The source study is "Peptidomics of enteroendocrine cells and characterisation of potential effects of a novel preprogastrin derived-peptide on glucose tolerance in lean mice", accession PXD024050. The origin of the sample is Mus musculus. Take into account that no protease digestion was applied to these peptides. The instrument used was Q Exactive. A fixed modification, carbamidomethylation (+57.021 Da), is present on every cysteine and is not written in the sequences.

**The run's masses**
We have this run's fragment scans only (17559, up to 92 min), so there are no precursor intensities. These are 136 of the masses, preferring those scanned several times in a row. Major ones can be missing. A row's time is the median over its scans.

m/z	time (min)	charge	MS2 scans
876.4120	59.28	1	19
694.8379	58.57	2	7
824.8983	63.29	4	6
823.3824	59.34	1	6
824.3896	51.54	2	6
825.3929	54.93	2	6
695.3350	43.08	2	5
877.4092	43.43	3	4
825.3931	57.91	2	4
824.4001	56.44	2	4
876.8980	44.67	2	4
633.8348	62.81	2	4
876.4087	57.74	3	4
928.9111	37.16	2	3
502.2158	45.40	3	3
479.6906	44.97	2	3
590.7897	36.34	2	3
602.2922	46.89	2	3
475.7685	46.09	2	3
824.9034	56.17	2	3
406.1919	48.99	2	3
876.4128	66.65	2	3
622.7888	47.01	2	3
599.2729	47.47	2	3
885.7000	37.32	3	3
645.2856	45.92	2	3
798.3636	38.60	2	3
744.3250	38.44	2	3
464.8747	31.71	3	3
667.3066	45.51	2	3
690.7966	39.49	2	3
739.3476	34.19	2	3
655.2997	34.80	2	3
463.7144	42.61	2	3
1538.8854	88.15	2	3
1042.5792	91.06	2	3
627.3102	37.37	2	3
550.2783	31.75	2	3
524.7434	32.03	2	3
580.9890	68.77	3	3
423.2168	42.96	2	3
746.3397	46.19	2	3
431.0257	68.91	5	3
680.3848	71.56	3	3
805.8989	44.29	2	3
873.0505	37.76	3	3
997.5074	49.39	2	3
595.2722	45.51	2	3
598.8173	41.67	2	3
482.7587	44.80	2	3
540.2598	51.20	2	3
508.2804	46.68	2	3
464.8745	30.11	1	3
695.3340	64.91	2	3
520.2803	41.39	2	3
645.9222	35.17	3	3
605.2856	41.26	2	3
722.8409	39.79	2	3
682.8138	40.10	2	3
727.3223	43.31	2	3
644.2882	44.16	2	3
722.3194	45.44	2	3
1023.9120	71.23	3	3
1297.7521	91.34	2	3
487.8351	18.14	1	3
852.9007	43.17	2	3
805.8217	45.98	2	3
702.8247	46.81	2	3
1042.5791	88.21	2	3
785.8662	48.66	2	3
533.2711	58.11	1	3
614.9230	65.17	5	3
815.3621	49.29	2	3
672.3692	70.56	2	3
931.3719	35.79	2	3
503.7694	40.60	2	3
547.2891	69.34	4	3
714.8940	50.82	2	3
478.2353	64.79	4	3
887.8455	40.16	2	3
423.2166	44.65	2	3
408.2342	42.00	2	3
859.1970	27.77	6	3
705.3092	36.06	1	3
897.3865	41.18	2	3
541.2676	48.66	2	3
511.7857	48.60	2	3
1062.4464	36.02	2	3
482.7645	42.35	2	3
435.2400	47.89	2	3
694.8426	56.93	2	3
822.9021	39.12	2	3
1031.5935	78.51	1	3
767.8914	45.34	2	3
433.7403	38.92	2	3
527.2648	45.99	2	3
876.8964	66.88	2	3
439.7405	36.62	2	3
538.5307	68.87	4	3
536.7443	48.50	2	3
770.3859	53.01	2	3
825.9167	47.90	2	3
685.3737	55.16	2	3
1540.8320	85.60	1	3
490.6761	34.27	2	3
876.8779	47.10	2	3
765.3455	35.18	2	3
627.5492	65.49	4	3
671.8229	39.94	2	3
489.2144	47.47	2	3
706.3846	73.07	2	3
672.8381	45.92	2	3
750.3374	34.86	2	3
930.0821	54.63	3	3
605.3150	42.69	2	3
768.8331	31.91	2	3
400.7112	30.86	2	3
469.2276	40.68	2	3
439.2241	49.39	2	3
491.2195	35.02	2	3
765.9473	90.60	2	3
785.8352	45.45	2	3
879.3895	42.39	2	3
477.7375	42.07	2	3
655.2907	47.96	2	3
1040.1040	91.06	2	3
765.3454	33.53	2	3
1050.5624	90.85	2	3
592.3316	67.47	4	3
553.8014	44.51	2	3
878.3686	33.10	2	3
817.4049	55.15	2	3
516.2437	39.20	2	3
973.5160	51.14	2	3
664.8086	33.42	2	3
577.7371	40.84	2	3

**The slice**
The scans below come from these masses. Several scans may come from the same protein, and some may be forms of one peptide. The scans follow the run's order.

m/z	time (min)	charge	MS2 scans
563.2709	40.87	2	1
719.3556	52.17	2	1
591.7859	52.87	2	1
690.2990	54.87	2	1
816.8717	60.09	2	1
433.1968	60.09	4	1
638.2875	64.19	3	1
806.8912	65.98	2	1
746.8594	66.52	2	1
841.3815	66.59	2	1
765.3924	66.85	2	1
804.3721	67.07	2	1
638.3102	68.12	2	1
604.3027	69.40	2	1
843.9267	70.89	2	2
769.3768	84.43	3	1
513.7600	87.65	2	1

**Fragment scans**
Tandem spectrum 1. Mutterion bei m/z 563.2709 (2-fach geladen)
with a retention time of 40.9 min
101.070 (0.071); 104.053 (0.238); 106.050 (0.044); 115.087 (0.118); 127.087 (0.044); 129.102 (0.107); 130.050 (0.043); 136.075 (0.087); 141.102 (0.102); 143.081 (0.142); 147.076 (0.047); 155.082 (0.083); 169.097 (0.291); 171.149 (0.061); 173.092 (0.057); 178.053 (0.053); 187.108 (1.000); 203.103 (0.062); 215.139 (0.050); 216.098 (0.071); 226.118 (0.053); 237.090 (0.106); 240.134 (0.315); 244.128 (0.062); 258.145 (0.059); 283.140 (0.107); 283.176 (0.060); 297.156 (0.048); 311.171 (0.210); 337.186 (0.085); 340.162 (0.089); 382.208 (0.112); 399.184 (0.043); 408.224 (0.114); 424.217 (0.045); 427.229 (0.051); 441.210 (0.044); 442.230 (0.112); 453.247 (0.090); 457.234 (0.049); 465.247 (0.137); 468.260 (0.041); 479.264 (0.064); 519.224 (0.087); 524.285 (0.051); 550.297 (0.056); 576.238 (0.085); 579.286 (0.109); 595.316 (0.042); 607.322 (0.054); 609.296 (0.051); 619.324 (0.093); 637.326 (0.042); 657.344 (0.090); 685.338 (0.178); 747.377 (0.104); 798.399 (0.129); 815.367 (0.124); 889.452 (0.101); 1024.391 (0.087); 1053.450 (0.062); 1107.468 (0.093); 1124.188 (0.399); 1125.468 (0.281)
ID: AAPAPAAGPGQMS, 0.99
Source protein: ATP synthase F(1) complex subunit delta, mitochondrial (Atp5f1d, Q9D3D9)
What each peak is: 101.070 -> Q immonium; 104.053 -> M immonium; 106.050 -> y1; 115.087 -> a2; 143.081 -> b2; 226.118 -> internal AGP; 237.090 -> y2; 240.134 -> b3; 283.140 -> internal PGQ; 283.176 -> a4; 297.156 -> internal PAAG; 311.171 -> b4; 337.186 -> internal APAP; 340.162 -> internal GPGQ; 408.224 -> b5; 465.247 -> internal PAPAAG; 479.264 -> b6; 519.224 -> y5; 550.297 -> b7; 576.238 -> y6; 607.322 -> b8; 815.367 -> y9; 889.452 -> b11

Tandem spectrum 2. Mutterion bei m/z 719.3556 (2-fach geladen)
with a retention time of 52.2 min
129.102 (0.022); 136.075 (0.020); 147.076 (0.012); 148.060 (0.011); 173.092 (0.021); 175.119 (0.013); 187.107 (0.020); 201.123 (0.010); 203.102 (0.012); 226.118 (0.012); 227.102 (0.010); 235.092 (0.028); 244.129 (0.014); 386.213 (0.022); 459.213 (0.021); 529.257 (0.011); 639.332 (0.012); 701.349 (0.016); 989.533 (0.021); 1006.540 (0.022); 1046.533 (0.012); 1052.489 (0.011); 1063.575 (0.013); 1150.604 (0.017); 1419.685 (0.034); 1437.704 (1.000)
ID: (+42.01)-MNSGPGPVGGRPGGR, 0.90
Source protein: Actin nucleation-promoting factor WAS (Was, P70315)
What each peak is: 175.119 -> y1; 386.213 -> y4; 639.332 -> y7-NH3; 989.533 -> y11-NH3; 1052.489 -> b11; 1063.575 -> y12; 1150.604 -> y13; 1437.704 -> p

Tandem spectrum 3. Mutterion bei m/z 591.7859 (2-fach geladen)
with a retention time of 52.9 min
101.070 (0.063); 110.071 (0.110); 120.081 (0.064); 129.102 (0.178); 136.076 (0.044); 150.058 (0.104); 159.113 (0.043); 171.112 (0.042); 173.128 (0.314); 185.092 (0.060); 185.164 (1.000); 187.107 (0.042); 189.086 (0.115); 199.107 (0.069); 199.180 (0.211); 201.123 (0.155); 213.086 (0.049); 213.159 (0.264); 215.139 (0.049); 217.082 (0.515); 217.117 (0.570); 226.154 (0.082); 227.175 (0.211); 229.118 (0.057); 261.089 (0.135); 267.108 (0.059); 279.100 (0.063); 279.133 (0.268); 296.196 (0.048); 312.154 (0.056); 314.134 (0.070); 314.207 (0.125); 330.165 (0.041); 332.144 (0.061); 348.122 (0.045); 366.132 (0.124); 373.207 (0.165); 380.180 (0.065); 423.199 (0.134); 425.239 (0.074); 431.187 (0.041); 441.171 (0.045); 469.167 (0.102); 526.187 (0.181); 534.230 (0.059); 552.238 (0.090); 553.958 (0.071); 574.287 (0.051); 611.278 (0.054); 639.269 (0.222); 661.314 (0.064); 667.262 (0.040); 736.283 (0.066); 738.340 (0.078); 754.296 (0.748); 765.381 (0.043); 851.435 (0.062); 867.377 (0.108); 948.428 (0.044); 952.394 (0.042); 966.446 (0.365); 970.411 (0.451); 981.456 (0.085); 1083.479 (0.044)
ID: VISDEHGIDPT, 0.99
Source protein: Tubulin beta-4B chain (Tubb4b, P68372) (or a close relative)
What each peak is: 110.071 -> H immonium; 185.164 -> a2; 199.107 -> y2-H2O; 213.159 -> b2; 217.117 -> y2; 314.134 -> y3-H2O; 332.144 -> y3; 423.199 -> internal HGID; 469.167 -> internal SDEH; 738.340 -> b7; 851.435 -> b8; 948.428 -> b9-H2O; 952.394 -> y9-H2O; 966.446 -> b9; 970.411 -> y9; 1083.479 -> y10

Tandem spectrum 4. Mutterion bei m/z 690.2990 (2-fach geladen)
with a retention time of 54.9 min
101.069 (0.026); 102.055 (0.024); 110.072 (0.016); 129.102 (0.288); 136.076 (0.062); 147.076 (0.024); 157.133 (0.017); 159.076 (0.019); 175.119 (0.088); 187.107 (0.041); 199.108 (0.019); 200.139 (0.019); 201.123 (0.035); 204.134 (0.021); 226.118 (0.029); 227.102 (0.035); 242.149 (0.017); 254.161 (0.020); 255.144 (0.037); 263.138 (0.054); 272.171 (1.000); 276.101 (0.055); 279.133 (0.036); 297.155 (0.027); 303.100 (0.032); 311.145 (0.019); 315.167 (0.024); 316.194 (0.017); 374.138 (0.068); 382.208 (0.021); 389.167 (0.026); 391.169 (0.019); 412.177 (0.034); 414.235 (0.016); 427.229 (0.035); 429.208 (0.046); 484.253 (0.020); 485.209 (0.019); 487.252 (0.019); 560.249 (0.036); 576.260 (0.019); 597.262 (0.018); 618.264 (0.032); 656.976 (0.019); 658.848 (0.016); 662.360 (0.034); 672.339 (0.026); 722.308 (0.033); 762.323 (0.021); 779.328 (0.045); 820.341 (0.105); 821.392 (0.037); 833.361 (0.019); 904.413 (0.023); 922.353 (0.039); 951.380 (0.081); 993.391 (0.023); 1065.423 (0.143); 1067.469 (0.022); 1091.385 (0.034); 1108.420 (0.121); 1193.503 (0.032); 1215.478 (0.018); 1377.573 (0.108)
ID: DAKNMMAACDPR, 0.99
Source protein: Tubulin beta-4B chain (Tubb4b, P68372) (or a close relative)
What each peak is: 159.076 -> a2; 175.119 -> y1; 200.139 -> internal AK; 254.161 -> y2-H2O; 255.144 -> y2-NH3; 272.171 -> y2; 297.155 -> b3-H2O; 315.167 -> b3; 412.177 -> b4-NH3; 429.208 -> b4; 560.249 -> b5; 597.262 -> y10 2+; 618.264 -> y5; 762.323 -> b7; 820.341 -> y7; 833.361 -> b8; 951.380 -> y8; 993.391 -> b9; 1065.423 -> y9; 1091.385 -> b10-NH3; 1108.420 -> b10

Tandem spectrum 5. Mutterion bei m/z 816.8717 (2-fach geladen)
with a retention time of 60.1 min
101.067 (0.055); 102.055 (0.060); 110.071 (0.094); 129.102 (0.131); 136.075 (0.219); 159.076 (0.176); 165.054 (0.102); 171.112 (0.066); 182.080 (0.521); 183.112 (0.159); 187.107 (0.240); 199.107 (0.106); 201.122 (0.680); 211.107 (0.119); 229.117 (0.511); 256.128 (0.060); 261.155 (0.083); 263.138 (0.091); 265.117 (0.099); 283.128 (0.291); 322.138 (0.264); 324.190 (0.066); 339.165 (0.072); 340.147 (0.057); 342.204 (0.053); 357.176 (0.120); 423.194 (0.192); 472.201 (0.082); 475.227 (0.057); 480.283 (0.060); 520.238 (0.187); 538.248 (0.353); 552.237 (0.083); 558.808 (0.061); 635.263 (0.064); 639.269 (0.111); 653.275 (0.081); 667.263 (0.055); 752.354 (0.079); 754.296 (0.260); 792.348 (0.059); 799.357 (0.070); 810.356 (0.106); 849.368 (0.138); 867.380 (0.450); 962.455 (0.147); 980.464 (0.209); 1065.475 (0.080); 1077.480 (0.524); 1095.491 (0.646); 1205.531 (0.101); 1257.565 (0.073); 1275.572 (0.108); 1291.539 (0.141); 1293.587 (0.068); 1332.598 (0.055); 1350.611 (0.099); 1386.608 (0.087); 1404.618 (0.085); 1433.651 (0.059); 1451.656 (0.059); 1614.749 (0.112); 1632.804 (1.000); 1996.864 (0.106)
ID: EVISDEHGIDPTGTY, 0.99
Source protein: Tubulin beta-4B chain (Tubb4b, P68372) (or a close relative)
What each peak is: 102.055 -> a1; 110.071 -> H immonium; 136.075 -> Y immonium; 159.076 -> internal TG; 171.112 -> internal GI; 182.080 -> y1; 199.107 -> internal PT; 201.122 -> a2; 211.107 -> b2-H2O; 229.117 -> b2; 256.128 -> internal PTG; 265.117 -> y2-H2O; 283.128 -> y2; 322.138 -> y3-H2O; 324.190 -> b3-H2O; 340.147 -> y3; 342.204 -> b3; 357.176 -> internal PTGT; 423.194 -> internal HGID; 520.238 -> y5-H2O; 538.248 -> y5; 635.263 -> y6-H2O; 653.275 -> y6; 752.354 -> y14 2+; 792.348 -> b7-H2O; 810.356 -> b7; 849.368 -> b8-H2O; 867.380 -> b8; 962.455 -> b9-H2O; 980.464 -> b9; 1077.480 -> b10-H2O; 1095.491 -> b10; 1275.572 -> b12-H2O; 1291.539 -> y12; 1293.587 -> b12; 1332.598 -> b13-H2O; 1350.611 -> b13; 1386.608 -> y13-H2O; 1404.618 -> y13; 1433.651 -> b14-H2O; 1451.656 -> b14

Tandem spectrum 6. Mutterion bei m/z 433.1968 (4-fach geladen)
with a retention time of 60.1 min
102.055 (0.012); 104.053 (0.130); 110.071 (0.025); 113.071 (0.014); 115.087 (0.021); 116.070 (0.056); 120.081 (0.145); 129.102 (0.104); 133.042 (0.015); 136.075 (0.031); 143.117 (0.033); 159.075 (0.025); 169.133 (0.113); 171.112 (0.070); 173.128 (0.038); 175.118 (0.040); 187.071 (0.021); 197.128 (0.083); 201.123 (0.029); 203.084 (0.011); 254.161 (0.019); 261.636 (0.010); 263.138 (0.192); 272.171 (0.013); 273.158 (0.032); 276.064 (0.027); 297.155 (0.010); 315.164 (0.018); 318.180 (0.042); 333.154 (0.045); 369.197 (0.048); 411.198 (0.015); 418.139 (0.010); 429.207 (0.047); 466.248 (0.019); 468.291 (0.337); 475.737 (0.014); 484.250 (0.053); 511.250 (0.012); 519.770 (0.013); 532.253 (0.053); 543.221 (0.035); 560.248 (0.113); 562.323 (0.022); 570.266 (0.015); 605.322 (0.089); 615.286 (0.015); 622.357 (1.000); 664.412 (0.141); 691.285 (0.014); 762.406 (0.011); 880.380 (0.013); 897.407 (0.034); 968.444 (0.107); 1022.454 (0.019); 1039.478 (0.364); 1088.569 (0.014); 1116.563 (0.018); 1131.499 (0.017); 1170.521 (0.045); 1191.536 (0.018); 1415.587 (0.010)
Compared with scan 4, the neutral mass is about 350.17 Da heavier. Shared peaks include scan 4's b3, b4, b5 and y1. Shifted by that mass: that scan's y2 to 622.357 (y5 here), y5 to 968.444 (y8 here), y7 to 1170.521 (y10 here), y9 to 1415.587 (y12 here).
ID: DAKNMMAACDPRHGR, 0.99
Source protein: Tubulin beta-4B chain (Tubb4b, P68372) (or a close relative)
What each peak is: 104.053 -> M immonium; 110.071 -> H immonium; 133.042 -> C(cam) immonium; 159.075 -> a2; 175.118 -> y1; 187.071 -> b2; 203.084 -> internal MA; 254.161 -> internal PR; 276.064 -> internal CD; 297.155 -> b3-H2O; 315.164 -> b3; 369.197 -> y3; 411.198 -> b4-H2O; 418.139 -> internal AACD; 429.207 -> b4; 532.253 -> a5; 543.221 -> b5-NH3; 560.248 -> b5; 605.322 -> y5-NH3; 622.357 -> y5; 691.285 -> b6; 880.380 -> y7-NH3; 897.407 -> y7; 968.444 -> y8; 1022.454 -> y9-NH3; 1039.478 -> y9; 1170.521 -> y10; 1415.587 -> y12

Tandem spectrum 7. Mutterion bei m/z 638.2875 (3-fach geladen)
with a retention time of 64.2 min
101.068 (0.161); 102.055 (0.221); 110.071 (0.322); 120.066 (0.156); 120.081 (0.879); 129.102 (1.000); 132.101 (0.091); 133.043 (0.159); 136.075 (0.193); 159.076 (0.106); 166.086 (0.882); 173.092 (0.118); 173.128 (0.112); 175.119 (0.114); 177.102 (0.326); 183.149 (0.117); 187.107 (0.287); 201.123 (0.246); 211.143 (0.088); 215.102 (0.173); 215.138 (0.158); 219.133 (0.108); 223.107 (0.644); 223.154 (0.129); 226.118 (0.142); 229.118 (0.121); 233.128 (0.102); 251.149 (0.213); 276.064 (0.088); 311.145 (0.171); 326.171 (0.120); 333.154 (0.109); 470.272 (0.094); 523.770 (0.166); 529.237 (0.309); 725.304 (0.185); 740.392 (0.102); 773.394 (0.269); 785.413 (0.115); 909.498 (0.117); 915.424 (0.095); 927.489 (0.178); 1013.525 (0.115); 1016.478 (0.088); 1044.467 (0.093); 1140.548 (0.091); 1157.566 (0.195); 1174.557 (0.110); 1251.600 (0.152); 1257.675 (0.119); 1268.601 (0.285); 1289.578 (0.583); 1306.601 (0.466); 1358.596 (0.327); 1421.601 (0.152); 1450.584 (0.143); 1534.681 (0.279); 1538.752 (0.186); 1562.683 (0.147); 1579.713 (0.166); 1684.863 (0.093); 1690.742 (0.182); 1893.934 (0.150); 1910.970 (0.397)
ID: DVVRKEAESCDCLQGF, 0.99
Source protein: Tubulin beta-4B chain (Tubb4b, P68372) (or a close relative)
What each peak is: 102.055 -> E immonium; 120.081 -> F immonium; 133.043 -> C(cam) immonium; 166.086 -> y1; 187.107 -> a2; 215.102 -> b2; 223.107 -> y2; 333.154 -> y3-H2O; 470.272 -> b4; 725.304 -> b12 2+; 927.489 -> b8; 1174.557 -> b10; 1289.578 -> b11; 1562.683 -> b13; 1690.742 -> b14

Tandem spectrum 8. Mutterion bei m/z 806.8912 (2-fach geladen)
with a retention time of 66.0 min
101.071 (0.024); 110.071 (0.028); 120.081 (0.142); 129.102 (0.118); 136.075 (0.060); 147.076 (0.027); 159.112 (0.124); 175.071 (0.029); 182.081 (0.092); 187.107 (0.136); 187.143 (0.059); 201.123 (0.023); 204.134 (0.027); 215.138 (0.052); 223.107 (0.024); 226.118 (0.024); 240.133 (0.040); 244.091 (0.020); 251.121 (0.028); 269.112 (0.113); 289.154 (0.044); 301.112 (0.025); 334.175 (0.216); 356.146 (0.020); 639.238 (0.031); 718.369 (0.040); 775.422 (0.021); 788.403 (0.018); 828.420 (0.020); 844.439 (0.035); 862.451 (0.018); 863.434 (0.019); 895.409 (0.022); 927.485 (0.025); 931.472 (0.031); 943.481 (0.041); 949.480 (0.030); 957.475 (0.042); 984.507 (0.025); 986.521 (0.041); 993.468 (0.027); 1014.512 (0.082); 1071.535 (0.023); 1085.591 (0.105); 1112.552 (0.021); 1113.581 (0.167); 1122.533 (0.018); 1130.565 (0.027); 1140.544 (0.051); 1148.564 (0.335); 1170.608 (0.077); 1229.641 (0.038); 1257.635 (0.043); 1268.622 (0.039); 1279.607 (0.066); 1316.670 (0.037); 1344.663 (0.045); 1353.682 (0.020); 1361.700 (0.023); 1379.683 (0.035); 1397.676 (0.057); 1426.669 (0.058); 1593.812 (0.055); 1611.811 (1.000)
ID: SVFMPRPQAVGSSSY, 0.99
Source protein: BRISC complex subunit Abraxas 2 (Abraxas2, Q3TCJ1)
What each peak is: 101.071 -> Q immonium; 120.081 -> F immonium; 136.075 -> Y immonium; 147.076 -> internal SS-CO; 159.112 -> a2; 175.071 -> internal SS; 182.081 -> y1; 187.107 -> b2; 226.118 -> internal PQ; 269.112 -> y2; 334.175 -> b3; 356.146 -> y3; 718.369 -> b6; 895.409 -> y9; 943.481 -> b8; 986.521 -> a9; 1014.512 -> b9; 1085.591 -> a10; 1113.581 -> b10; 1130.565 -> y11-H2O; 1148.564 -> y11; 1170.608 -> b11; 1229.641 -> a12; 1257.635 -> b12; 1279.607 -> y12; 1316.670 -> a13; 1344.663 -> b13; 1426.669 -> y13

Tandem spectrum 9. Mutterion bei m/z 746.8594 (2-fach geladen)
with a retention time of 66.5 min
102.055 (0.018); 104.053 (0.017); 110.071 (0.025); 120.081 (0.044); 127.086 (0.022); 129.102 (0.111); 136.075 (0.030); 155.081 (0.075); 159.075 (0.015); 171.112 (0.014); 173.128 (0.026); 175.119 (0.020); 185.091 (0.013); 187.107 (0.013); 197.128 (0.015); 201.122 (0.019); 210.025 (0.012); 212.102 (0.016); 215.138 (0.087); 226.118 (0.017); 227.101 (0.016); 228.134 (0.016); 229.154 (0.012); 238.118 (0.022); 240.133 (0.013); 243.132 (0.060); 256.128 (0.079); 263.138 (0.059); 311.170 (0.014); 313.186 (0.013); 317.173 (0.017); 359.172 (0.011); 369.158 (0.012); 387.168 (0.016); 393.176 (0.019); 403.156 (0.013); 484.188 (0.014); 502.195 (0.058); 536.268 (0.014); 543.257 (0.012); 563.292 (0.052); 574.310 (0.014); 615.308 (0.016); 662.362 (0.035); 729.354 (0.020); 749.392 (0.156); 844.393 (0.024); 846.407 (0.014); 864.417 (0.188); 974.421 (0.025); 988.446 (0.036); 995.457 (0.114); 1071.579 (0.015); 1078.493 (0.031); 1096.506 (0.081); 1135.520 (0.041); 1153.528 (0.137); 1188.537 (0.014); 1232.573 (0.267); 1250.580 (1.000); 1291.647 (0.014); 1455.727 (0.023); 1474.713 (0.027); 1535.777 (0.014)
ID: LEPGTMDSVRSGPF, 0.99
Source protein: Tubulin beta-4B chain (Tubb4b, P68372) (or a close relative)
What each peak is: 102.055 -> E immonium; 104.053 -> M immonium; 120.081 -> F immonium; 127.086 -> internal PG-CO; 155.081 -> internal PG; 159.075 -> internal GT; 187.107 -> internal SV; 215.138 -> a2; 227.101 -> internal EP; 238.118 -> internal PGT-H2O; 243.132 -> b2; 256.128 -> internal PGT; 263.138 -> y2; 387.168 -> internal PGTM; 502.195 -> internal PGTMD; 563.292 -> y5; 662.362 -> y6; 749.392 -> y7; 846.407 -> y8-H2O; 864.417 -> y8; 995.457 -> y9; 1078.493 -> y10-H2O; 1096.506 -> y10; 1135.520 -> y11-H2O; 1153.528 -> y11; 1232.573 -> y12-H2O; 1250.580 -> y12

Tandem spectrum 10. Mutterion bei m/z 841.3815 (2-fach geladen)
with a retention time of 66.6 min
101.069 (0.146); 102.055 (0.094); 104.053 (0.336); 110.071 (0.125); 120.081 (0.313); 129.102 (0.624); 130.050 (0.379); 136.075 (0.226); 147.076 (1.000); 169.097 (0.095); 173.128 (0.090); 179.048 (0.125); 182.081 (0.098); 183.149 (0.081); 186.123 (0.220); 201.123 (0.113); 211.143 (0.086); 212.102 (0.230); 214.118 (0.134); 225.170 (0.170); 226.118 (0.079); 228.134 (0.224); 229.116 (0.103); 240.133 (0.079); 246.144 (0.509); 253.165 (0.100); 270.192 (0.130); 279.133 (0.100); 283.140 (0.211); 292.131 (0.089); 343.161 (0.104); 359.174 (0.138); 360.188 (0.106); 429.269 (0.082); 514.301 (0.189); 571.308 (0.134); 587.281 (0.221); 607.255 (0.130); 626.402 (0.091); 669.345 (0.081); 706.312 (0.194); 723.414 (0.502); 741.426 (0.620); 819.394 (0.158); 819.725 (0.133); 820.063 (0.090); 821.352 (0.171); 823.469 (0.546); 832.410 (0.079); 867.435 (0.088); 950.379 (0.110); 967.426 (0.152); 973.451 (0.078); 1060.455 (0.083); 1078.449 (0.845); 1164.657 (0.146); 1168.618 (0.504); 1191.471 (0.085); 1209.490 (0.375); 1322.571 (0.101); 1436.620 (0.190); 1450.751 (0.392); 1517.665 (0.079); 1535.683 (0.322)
ID: MSMKEVDEQMLNVQ, 0.99
Source protein: Tubulin beta-4B chain (Tubb4b, P68372) (or a close relative)
What each peak is: 102.055 -> E immonium; 104.053 -> M immonium; 130.050 -> y1-NH3; 147.076 -> y1; 228.134 -> y2-H2O; 229.116 -> y2-NH3; 246.144 -> y2; 343.161 -> y3-NH3; 359.174 -> internal MLN; 360.188 -> y3; 587.281 -> y5-NH3; 607.255 -> b5; 821.352 -> b7; 1078.449 -> b9; 1191.471 -> b10-H2O; 1209.490 -> b10; 1322.571 -> b11; 1436.620 -> b12; 1517.665 -> b13-H2O; 1535.683 -> b13

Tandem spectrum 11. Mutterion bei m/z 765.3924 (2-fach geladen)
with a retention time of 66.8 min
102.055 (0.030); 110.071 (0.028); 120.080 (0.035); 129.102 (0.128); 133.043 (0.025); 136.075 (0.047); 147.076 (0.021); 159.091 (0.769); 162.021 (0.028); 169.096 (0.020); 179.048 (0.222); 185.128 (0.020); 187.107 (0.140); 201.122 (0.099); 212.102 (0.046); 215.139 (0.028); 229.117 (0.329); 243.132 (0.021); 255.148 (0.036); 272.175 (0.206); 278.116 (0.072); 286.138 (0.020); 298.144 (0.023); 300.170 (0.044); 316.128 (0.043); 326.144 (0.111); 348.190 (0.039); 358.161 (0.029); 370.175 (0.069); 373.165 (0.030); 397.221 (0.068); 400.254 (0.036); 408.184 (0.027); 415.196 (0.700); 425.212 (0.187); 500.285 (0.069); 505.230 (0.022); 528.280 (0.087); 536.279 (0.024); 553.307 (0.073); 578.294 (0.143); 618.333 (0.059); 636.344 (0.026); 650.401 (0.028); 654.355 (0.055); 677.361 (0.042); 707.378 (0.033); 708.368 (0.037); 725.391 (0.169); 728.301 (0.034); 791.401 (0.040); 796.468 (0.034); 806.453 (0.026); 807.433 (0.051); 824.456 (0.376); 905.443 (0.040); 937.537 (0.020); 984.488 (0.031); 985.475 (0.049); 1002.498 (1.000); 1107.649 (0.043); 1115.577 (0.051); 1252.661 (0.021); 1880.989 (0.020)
ID: VEWIPNNVKTAVC, 0.99
Source protein: Tubulin beta-4B chain (Tubb4b, P68372) (or a close relative)
What each peak is: 102.055 -> E immonium; 133.043 -> C(cam) immonium; 159.091 -> W immonium; 179.048 -> y1; 201.122 -> a2; 212.102 -> internal PN; 229.117 -> b2; 272.175 -> internal WI-CO; 278.116 -> y2; 300.170 -> internal WI; 316.128 -> internal EW; 326.144 -> internal PNN; 397.221 -> internal WIP; 400.254 -> internal VKTA; 415.196 -> b3; 425.212 -> internal PNNV; 500.285 -> a4; 528.280 -> b4; 553.307 -> internal PNNVK; 578.294 -> y5; 654.355 -> internal PNNVKT; 677.361 -> y6; 791.401 -> y7; 905.443 -> y8; 984.488 -> y9-H2O; 985.475 -> y9-NH3; 1002.498 -> y9; 1115.577 -> y10; 1252.661 -> b11

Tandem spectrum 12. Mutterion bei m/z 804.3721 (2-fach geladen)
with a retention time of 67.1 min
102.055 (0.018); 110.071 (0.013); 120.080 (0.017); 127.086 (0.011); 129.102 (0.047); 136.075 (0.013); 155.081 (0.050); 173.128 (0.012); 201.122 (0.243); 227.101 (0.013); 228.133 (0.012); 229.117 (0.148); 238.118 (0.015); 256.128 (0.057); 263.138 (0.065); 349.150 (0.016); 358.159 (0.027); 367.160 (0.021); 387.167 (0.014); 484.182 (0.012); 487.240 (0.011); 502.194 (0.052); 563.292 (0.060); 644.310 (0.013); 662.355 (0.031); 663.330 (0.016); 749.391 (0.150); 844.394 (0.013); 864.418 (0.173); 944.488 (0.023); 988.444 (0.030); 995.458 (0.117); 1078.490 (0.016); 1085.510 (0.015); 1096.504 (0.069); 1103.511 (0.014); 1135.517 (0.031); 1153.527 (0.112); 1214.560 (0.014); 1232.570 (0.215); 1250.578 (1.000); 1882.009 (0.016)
Compared with scan 9, this peptide measures about 115.03 Da heavier. The peaks in common include that scan's y5, y6, y7, y8, y9, y10, y11 and y12. Moved by the same mass: scan 9's b2 to 358.159 (b3 here).
ID: DLEPGTMDSVRSGPF, 0.99
Source protein: Tubulin beta-4B chain (Tubb4b, P68372) (or a close relative)
What each peak is: 102.055 -> E immonium; 120.080 -> F immonium; 127.086 -> internal PG-CO; 155.081 -> internal PG; 201.122 -> a2; 227.101 -> internal EP; 229.117 -> b2; 238.118 -> internal PGT-H2O; 256.128 -> internal PGT; 263.138 -> y2; 358.159 -> b3; 387.167 -> internal PGTM; 502.194 -> internal PGTMD; 563.292 -> y5; 662.355 -> y6; 749.391 -> y7; 864.418 -> y8; 995.458 -> y9; 1078.490 -> y10-H2O; 1096.504 -> y10; 1135.517 -> y11-H2O; 1153.527 -> y11; 1232.570 -> y12-H2O; 1250.578 -> y12

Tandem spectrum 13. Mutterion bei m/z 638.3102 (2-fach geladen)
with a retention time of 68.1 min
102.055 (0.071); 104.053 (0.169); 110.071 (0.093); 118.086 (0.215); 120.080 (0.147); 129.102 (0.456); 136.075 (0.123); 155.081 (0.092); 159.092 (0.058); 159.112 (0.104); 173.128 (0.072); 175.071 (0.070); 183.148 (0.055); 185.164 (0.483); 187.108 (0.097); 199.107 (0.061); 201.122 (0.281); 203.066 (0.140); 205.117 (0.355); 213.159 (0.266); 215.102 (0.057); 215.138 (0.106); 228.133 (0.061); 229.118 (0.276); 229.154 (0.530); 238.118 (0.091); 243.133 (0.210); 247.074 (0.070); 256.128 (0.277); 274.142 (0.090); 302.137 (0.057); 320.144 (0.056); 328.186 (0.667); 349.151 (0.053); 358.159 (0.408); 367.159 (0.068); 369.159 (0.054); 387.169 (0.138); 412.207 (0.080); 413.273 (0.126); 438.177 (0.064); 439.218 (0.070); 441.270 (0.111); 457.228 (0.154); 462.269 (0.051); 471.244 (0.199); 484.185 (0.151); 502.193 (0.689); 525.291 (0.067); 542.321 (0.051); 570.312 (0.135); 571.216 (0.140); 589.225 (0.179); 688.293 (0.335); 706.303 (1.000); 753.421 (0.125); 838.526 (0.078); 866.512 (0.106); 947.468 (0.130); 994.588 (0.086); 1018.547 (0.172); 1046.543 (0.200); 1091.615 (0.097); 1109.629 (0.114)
ID: LVDLEPGTMDSV, 0.99
Source protein: Tubulin beta-4B chain (Tubb4b, P68372) (or a close relative)
What each peak is: 102.055 -> E immonium; 104.053 -> M immonium; 118.086 -> y1; 185.164 -> a2; 187.108 -> y2-H2O; 205.117 -> y2; 213.159 -> b2; 238.118 -> internal PGT-H2O; 256.128 -> internal PGT; 302.137 -> y3-H2O; 320.144 -> y3; 328.186 -> b3; 358.159 -> internal DLE; 387.169 -> internal PGTM; 413.273 -> a4; 441.270 -> b4; 457.228 -> internal VDLE; 502.193 -> internal PGTMD; 570.312 -> b5; 589.225 -> internal PGTMDS; 688.293 -> y7-H2O; 706.303 -> y7

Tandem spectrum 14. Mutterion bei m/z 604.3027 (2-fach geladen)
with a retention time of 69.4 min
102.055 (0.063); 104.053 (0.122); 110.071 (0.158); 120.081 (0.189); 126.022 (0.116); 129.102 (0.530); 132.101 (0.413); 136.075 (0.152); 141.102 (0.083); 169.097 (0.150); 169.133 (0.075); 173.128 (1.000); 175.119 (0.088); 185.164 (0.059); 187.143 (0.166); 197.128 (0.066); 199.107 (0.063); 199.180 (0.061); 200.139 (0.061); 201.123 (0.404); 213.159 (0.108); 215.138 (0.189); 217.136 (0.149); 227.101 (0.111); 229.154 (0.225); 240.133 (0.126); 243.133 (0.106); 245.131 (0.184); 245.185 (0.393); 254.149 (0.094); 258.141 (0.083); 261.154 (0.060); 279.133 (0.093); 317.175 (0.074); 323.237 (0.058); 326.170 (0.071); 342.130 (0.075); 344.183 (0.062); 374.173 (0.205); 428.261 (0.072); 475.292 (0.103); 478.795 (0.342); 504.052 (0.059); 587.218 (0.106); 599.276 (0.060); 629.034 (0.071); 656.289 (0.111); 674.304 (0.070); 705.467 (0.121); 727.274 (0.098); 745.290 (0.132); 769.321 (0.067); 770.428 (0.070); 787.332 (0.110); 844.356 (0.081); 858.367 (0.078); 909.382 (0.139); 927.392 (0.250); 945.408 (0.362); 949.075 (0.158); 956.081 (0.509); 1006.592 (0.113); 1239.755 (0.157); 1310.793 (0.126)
ID: SLGGGTGSGMGTLL, 0.90
Source protein: Tubulin beta-4B chain (Tubb4b, P68372) (or a close relative)
What each peak is: 104.053 -> M immonium; 132.101 -> y1; 173.128 -> a2; 201.123 -> b2; 240.133 -> b3-H2O; 245.185 -> y2; 258.141 -> b3; 599.276 -> b8-H2O; 674.304 -> b9; 787.332 -> b10-H2O; 844.356 -> b11-H2O; 945.408 -> b12-H2O

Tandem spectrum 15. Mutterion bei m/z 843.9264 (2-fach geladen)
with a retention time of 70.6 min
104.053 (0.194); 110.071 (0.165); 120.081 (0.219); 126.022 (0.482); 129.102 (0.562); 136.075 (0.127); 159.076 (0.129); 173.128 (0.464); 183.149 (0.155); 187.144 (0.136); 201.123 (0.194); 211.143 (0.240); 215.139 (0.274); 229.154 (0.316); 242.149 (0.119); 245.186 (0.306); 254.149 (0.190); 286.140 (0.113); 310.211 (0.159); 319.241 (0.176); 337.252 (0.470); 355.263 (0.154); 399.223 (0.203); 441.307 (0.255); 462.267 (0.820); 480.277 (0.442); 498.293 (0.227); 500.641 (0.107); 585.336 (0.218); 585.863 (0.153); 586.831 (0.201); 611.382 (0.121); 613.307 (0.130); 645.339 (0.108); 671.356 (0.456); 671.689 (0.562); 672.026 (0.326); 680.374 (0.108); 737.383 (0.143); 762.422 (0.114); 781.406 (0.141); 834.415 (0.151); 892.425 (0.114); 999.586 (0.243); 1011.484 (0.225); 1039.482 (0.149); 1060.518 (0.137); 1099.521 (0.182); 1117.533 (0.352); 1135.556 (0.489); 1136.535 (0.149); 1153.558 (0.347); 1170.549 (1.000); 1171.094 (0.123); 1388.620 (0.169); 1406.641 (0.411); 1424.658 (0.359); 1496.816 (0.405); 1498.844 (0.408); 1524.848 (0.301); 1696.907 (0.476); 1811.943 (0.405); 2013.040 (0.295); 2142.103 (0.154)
Compared with scan 14, the neutral mass is about 479.25 Da heavier. Recurring here: scan 14's y2. Moved by the same mass: that scan's b2 to 680.374 (b6 here), b3 to 737.383 (b7 here), b9 to 1153.558 (b13 here).
ID: QLTHSLGGGTGSGMGTLL, 0.90
Source protein: Tubulin beta-4B chain (Tubb4b, P68372) (or a close relative)
What each peak is: 104.053 -> M immonium; 110.071 -> H immonium; 242.149 -> b2; 245.186 -> y2; 680.374 -> b6; 737.383 -> b7; 834.415 -> b9-NH3; 1135.556 -> b13-H2O; 1136.535 -> b13-NH3; 1153.558 -> b13; 1424.658 -> b16-H2O

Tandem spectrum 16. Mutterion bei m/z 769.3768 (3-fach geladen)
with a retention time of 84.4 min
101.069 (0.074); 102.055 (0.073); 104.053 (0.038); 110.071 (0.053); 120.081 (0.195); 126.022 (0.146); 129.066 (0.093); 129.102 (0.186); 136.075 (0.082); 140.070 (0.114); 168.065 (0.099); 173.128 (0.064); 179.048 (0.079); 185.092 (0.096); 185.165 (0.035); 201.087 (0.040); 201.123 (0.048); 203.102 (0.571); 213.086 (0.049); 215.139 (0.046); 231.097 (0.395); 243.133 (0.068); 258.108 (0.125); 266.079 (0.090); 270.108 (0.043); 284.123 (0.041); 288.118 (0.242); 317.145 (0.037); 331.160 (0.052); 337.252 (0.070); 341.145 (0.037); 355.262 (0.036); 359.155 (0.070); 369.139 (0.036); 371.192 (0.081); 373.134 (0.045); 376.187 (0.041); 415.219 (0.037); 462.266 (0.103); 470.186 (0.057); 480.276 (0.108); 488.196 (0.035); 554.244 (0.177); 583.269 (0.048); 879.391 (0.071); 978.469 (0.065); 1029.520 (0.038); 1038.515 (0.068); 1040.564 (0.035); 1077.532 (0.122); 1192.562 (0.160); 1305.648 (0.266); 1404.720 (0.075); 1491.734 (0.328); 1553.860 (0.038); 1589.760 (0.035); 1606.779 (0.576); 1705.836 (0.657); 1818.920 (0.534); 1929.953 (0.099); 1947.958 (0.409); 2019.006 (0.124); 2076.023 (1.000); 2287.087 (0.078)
ID: TEGAELVDSVLDVVRKEAESC, 0.99
Source protein: Tubulin beta-4B chain (Tubb4b, P68372) (or a close relative)
What each peak is: 101.069 -> internal GA-CO; 102.055 -> E immonium; 129.066 -> internal GA; 179.048 -> y1; 201.087 -> internal AE; 203.102 -> a2; 213.086 -> b2-H2O; 215.139 -> internal EL-CO; 231.097 -> b2; 243.133 -> internal EL; 258.108 -> internal EGA; 266.079 -> y2; 270.108 -> b3-H2O; 288.118 -> b3; 331.160 -> a4; 341.145 -> b4-H2O; 359.155 -> b4; 371.192 -> internal GAEL; 415.219 -> internal LVDS; 470.186 -> b5-H2O; 488.196 -> b5; 583.269 -> b6-H2O; 879.391 -> y7; 978.469 -> y8; 1029.520 -> y19-H2O 2+; 1038.515 -> y19 2+; 1077.532 -> y9; 1192.562 -> y10; 1305.648 -> y11; 1404.720 -> y12; 1491.734 -> y13; 1589.760 -> y14-NH3; 1606.779 -> y14; 1705.836 -> y15; 1818.920 -> y16; 1929.953 -> y17-H2O; 1947.958 -> y17; 2019.006 -> y18; 2076.023 -> y19

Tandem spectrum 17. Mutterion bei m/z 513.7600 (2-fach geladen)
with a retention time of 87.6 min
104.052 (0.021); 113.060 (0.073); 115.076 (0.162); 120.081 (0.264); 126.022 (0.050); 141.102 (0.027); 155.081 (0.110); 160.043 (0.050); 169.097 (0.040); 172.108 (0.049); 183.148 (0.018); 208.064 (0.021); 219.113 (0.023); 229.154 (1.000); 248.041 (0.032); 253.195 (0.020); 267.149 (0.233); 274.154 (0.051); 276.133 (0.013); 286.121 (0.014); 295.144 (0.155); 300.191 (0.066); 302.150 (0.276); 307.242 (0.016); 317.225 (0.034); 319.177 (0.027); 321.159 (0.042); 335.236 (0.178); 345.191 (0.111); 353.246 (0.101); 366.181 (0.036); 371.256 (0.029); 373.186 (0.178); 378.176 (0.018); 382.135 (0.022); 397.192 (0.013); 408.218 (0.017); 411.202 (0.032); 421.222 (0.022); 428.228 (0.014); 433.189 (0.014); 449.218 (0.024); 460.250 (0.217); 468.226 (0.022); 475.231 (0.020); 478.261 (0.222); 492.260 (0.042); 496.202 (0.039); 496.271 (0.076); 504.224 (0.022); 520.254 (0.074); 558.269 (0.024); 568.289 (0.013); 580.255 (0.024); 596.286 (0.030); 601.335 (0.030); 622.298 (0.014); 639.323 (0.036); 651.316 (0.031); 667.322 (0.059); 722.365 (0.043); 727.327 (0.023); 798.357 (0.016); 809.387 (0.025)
ID: FFMPGFAPL, 0.80
Source protein: Tubulin beta-4B chain (Tubb4b, P68372) (or a close relative), if the peptide is right
What each peak is: 104.052 -> M immonium; 120.081 -> F immonium; 229.154 -> y2; 267.149 -> a2; 276.133 -> internal GFA; 286.121 -> internal MPG; 295.144 -> b2; 300.191 -> y3; 302.150 -> internal PGF; 373.186 -> internal PGFA; 433.189 -> internal FMPG; 580.255 -> b5; 601.335 -> y6; 727.327 -> b6; 798.357 -> b7

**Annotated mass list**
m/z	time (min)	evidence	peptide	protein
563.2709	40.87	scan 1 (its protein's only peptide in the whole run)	AAPAPAAGPGQMS	Atp5f1d (rests on one peptide)
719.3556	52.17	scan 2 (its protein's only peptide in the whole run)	(+42.01)-MNSGPGPVGGRPGGR	Was (rests on one peptide)
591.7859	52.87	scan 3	VISDEHGIDPT	Tubb4b (or a close relative)
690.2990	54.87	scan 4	DAKNMMAACDPR	Tubb4b (or a close relative)
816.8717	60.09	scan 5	EVISDEHGIDPTGTY	Tubb4b (or a close relative)
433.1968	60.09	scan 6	DAKNMMAACDPRHGR	Tubb4b (or a close relative)
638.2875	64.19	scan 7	DVVRKEAESCDCLQGF	Tubb4b (or a close relative)
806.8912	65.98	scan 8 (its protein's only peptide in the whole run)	SVFMPRPQAVGSSSY	Abraxas2 (rests on one peptide)
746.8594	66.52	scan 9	LEPGTMDSVRSGPF	Tubb4b (or a close relative)
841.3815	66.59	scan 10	MSMKEVDEQMLNVQ	Tubb4b (or a close relative)
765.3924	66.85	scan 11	VEWIPNNVKTAVC	Tubb4b (or a close relative)
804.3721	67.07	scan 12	DLEPGTMDSVRSGPF	Tubb4b (or a close relative)
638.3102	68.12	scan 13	LVDLEPGTMDSV	Tubb4b (or a close relative)
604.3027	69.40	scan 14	SLGGGTGSGMGTLL	Tubb4b (or a close relative)
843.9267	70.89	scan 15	QLTHSLGGGTGSGMGTLL	Tubb4b (or a close relative)
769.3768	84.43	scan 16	TEGAELVDSVLDVVRKEAESC	Tubb4b (or a close relative)
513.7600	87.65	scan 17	FFMPGFAPL (uncertain)	Tubb4b (or a close relative), if the peptide is right

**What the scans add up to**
- Scans 3, 4, 5, 6, 7, 9, 10, 11, 12, 13, 14, 15 and 16: 13 peptides of Tubulin beta-4B chain (Tubb4b, P68372). These scans cover residues 22-36, 65-81, 107-151, 295-309, 321-334 and 342-354 of its 445 residues. Each could also come from a close relative. Scan 17 may belong here too.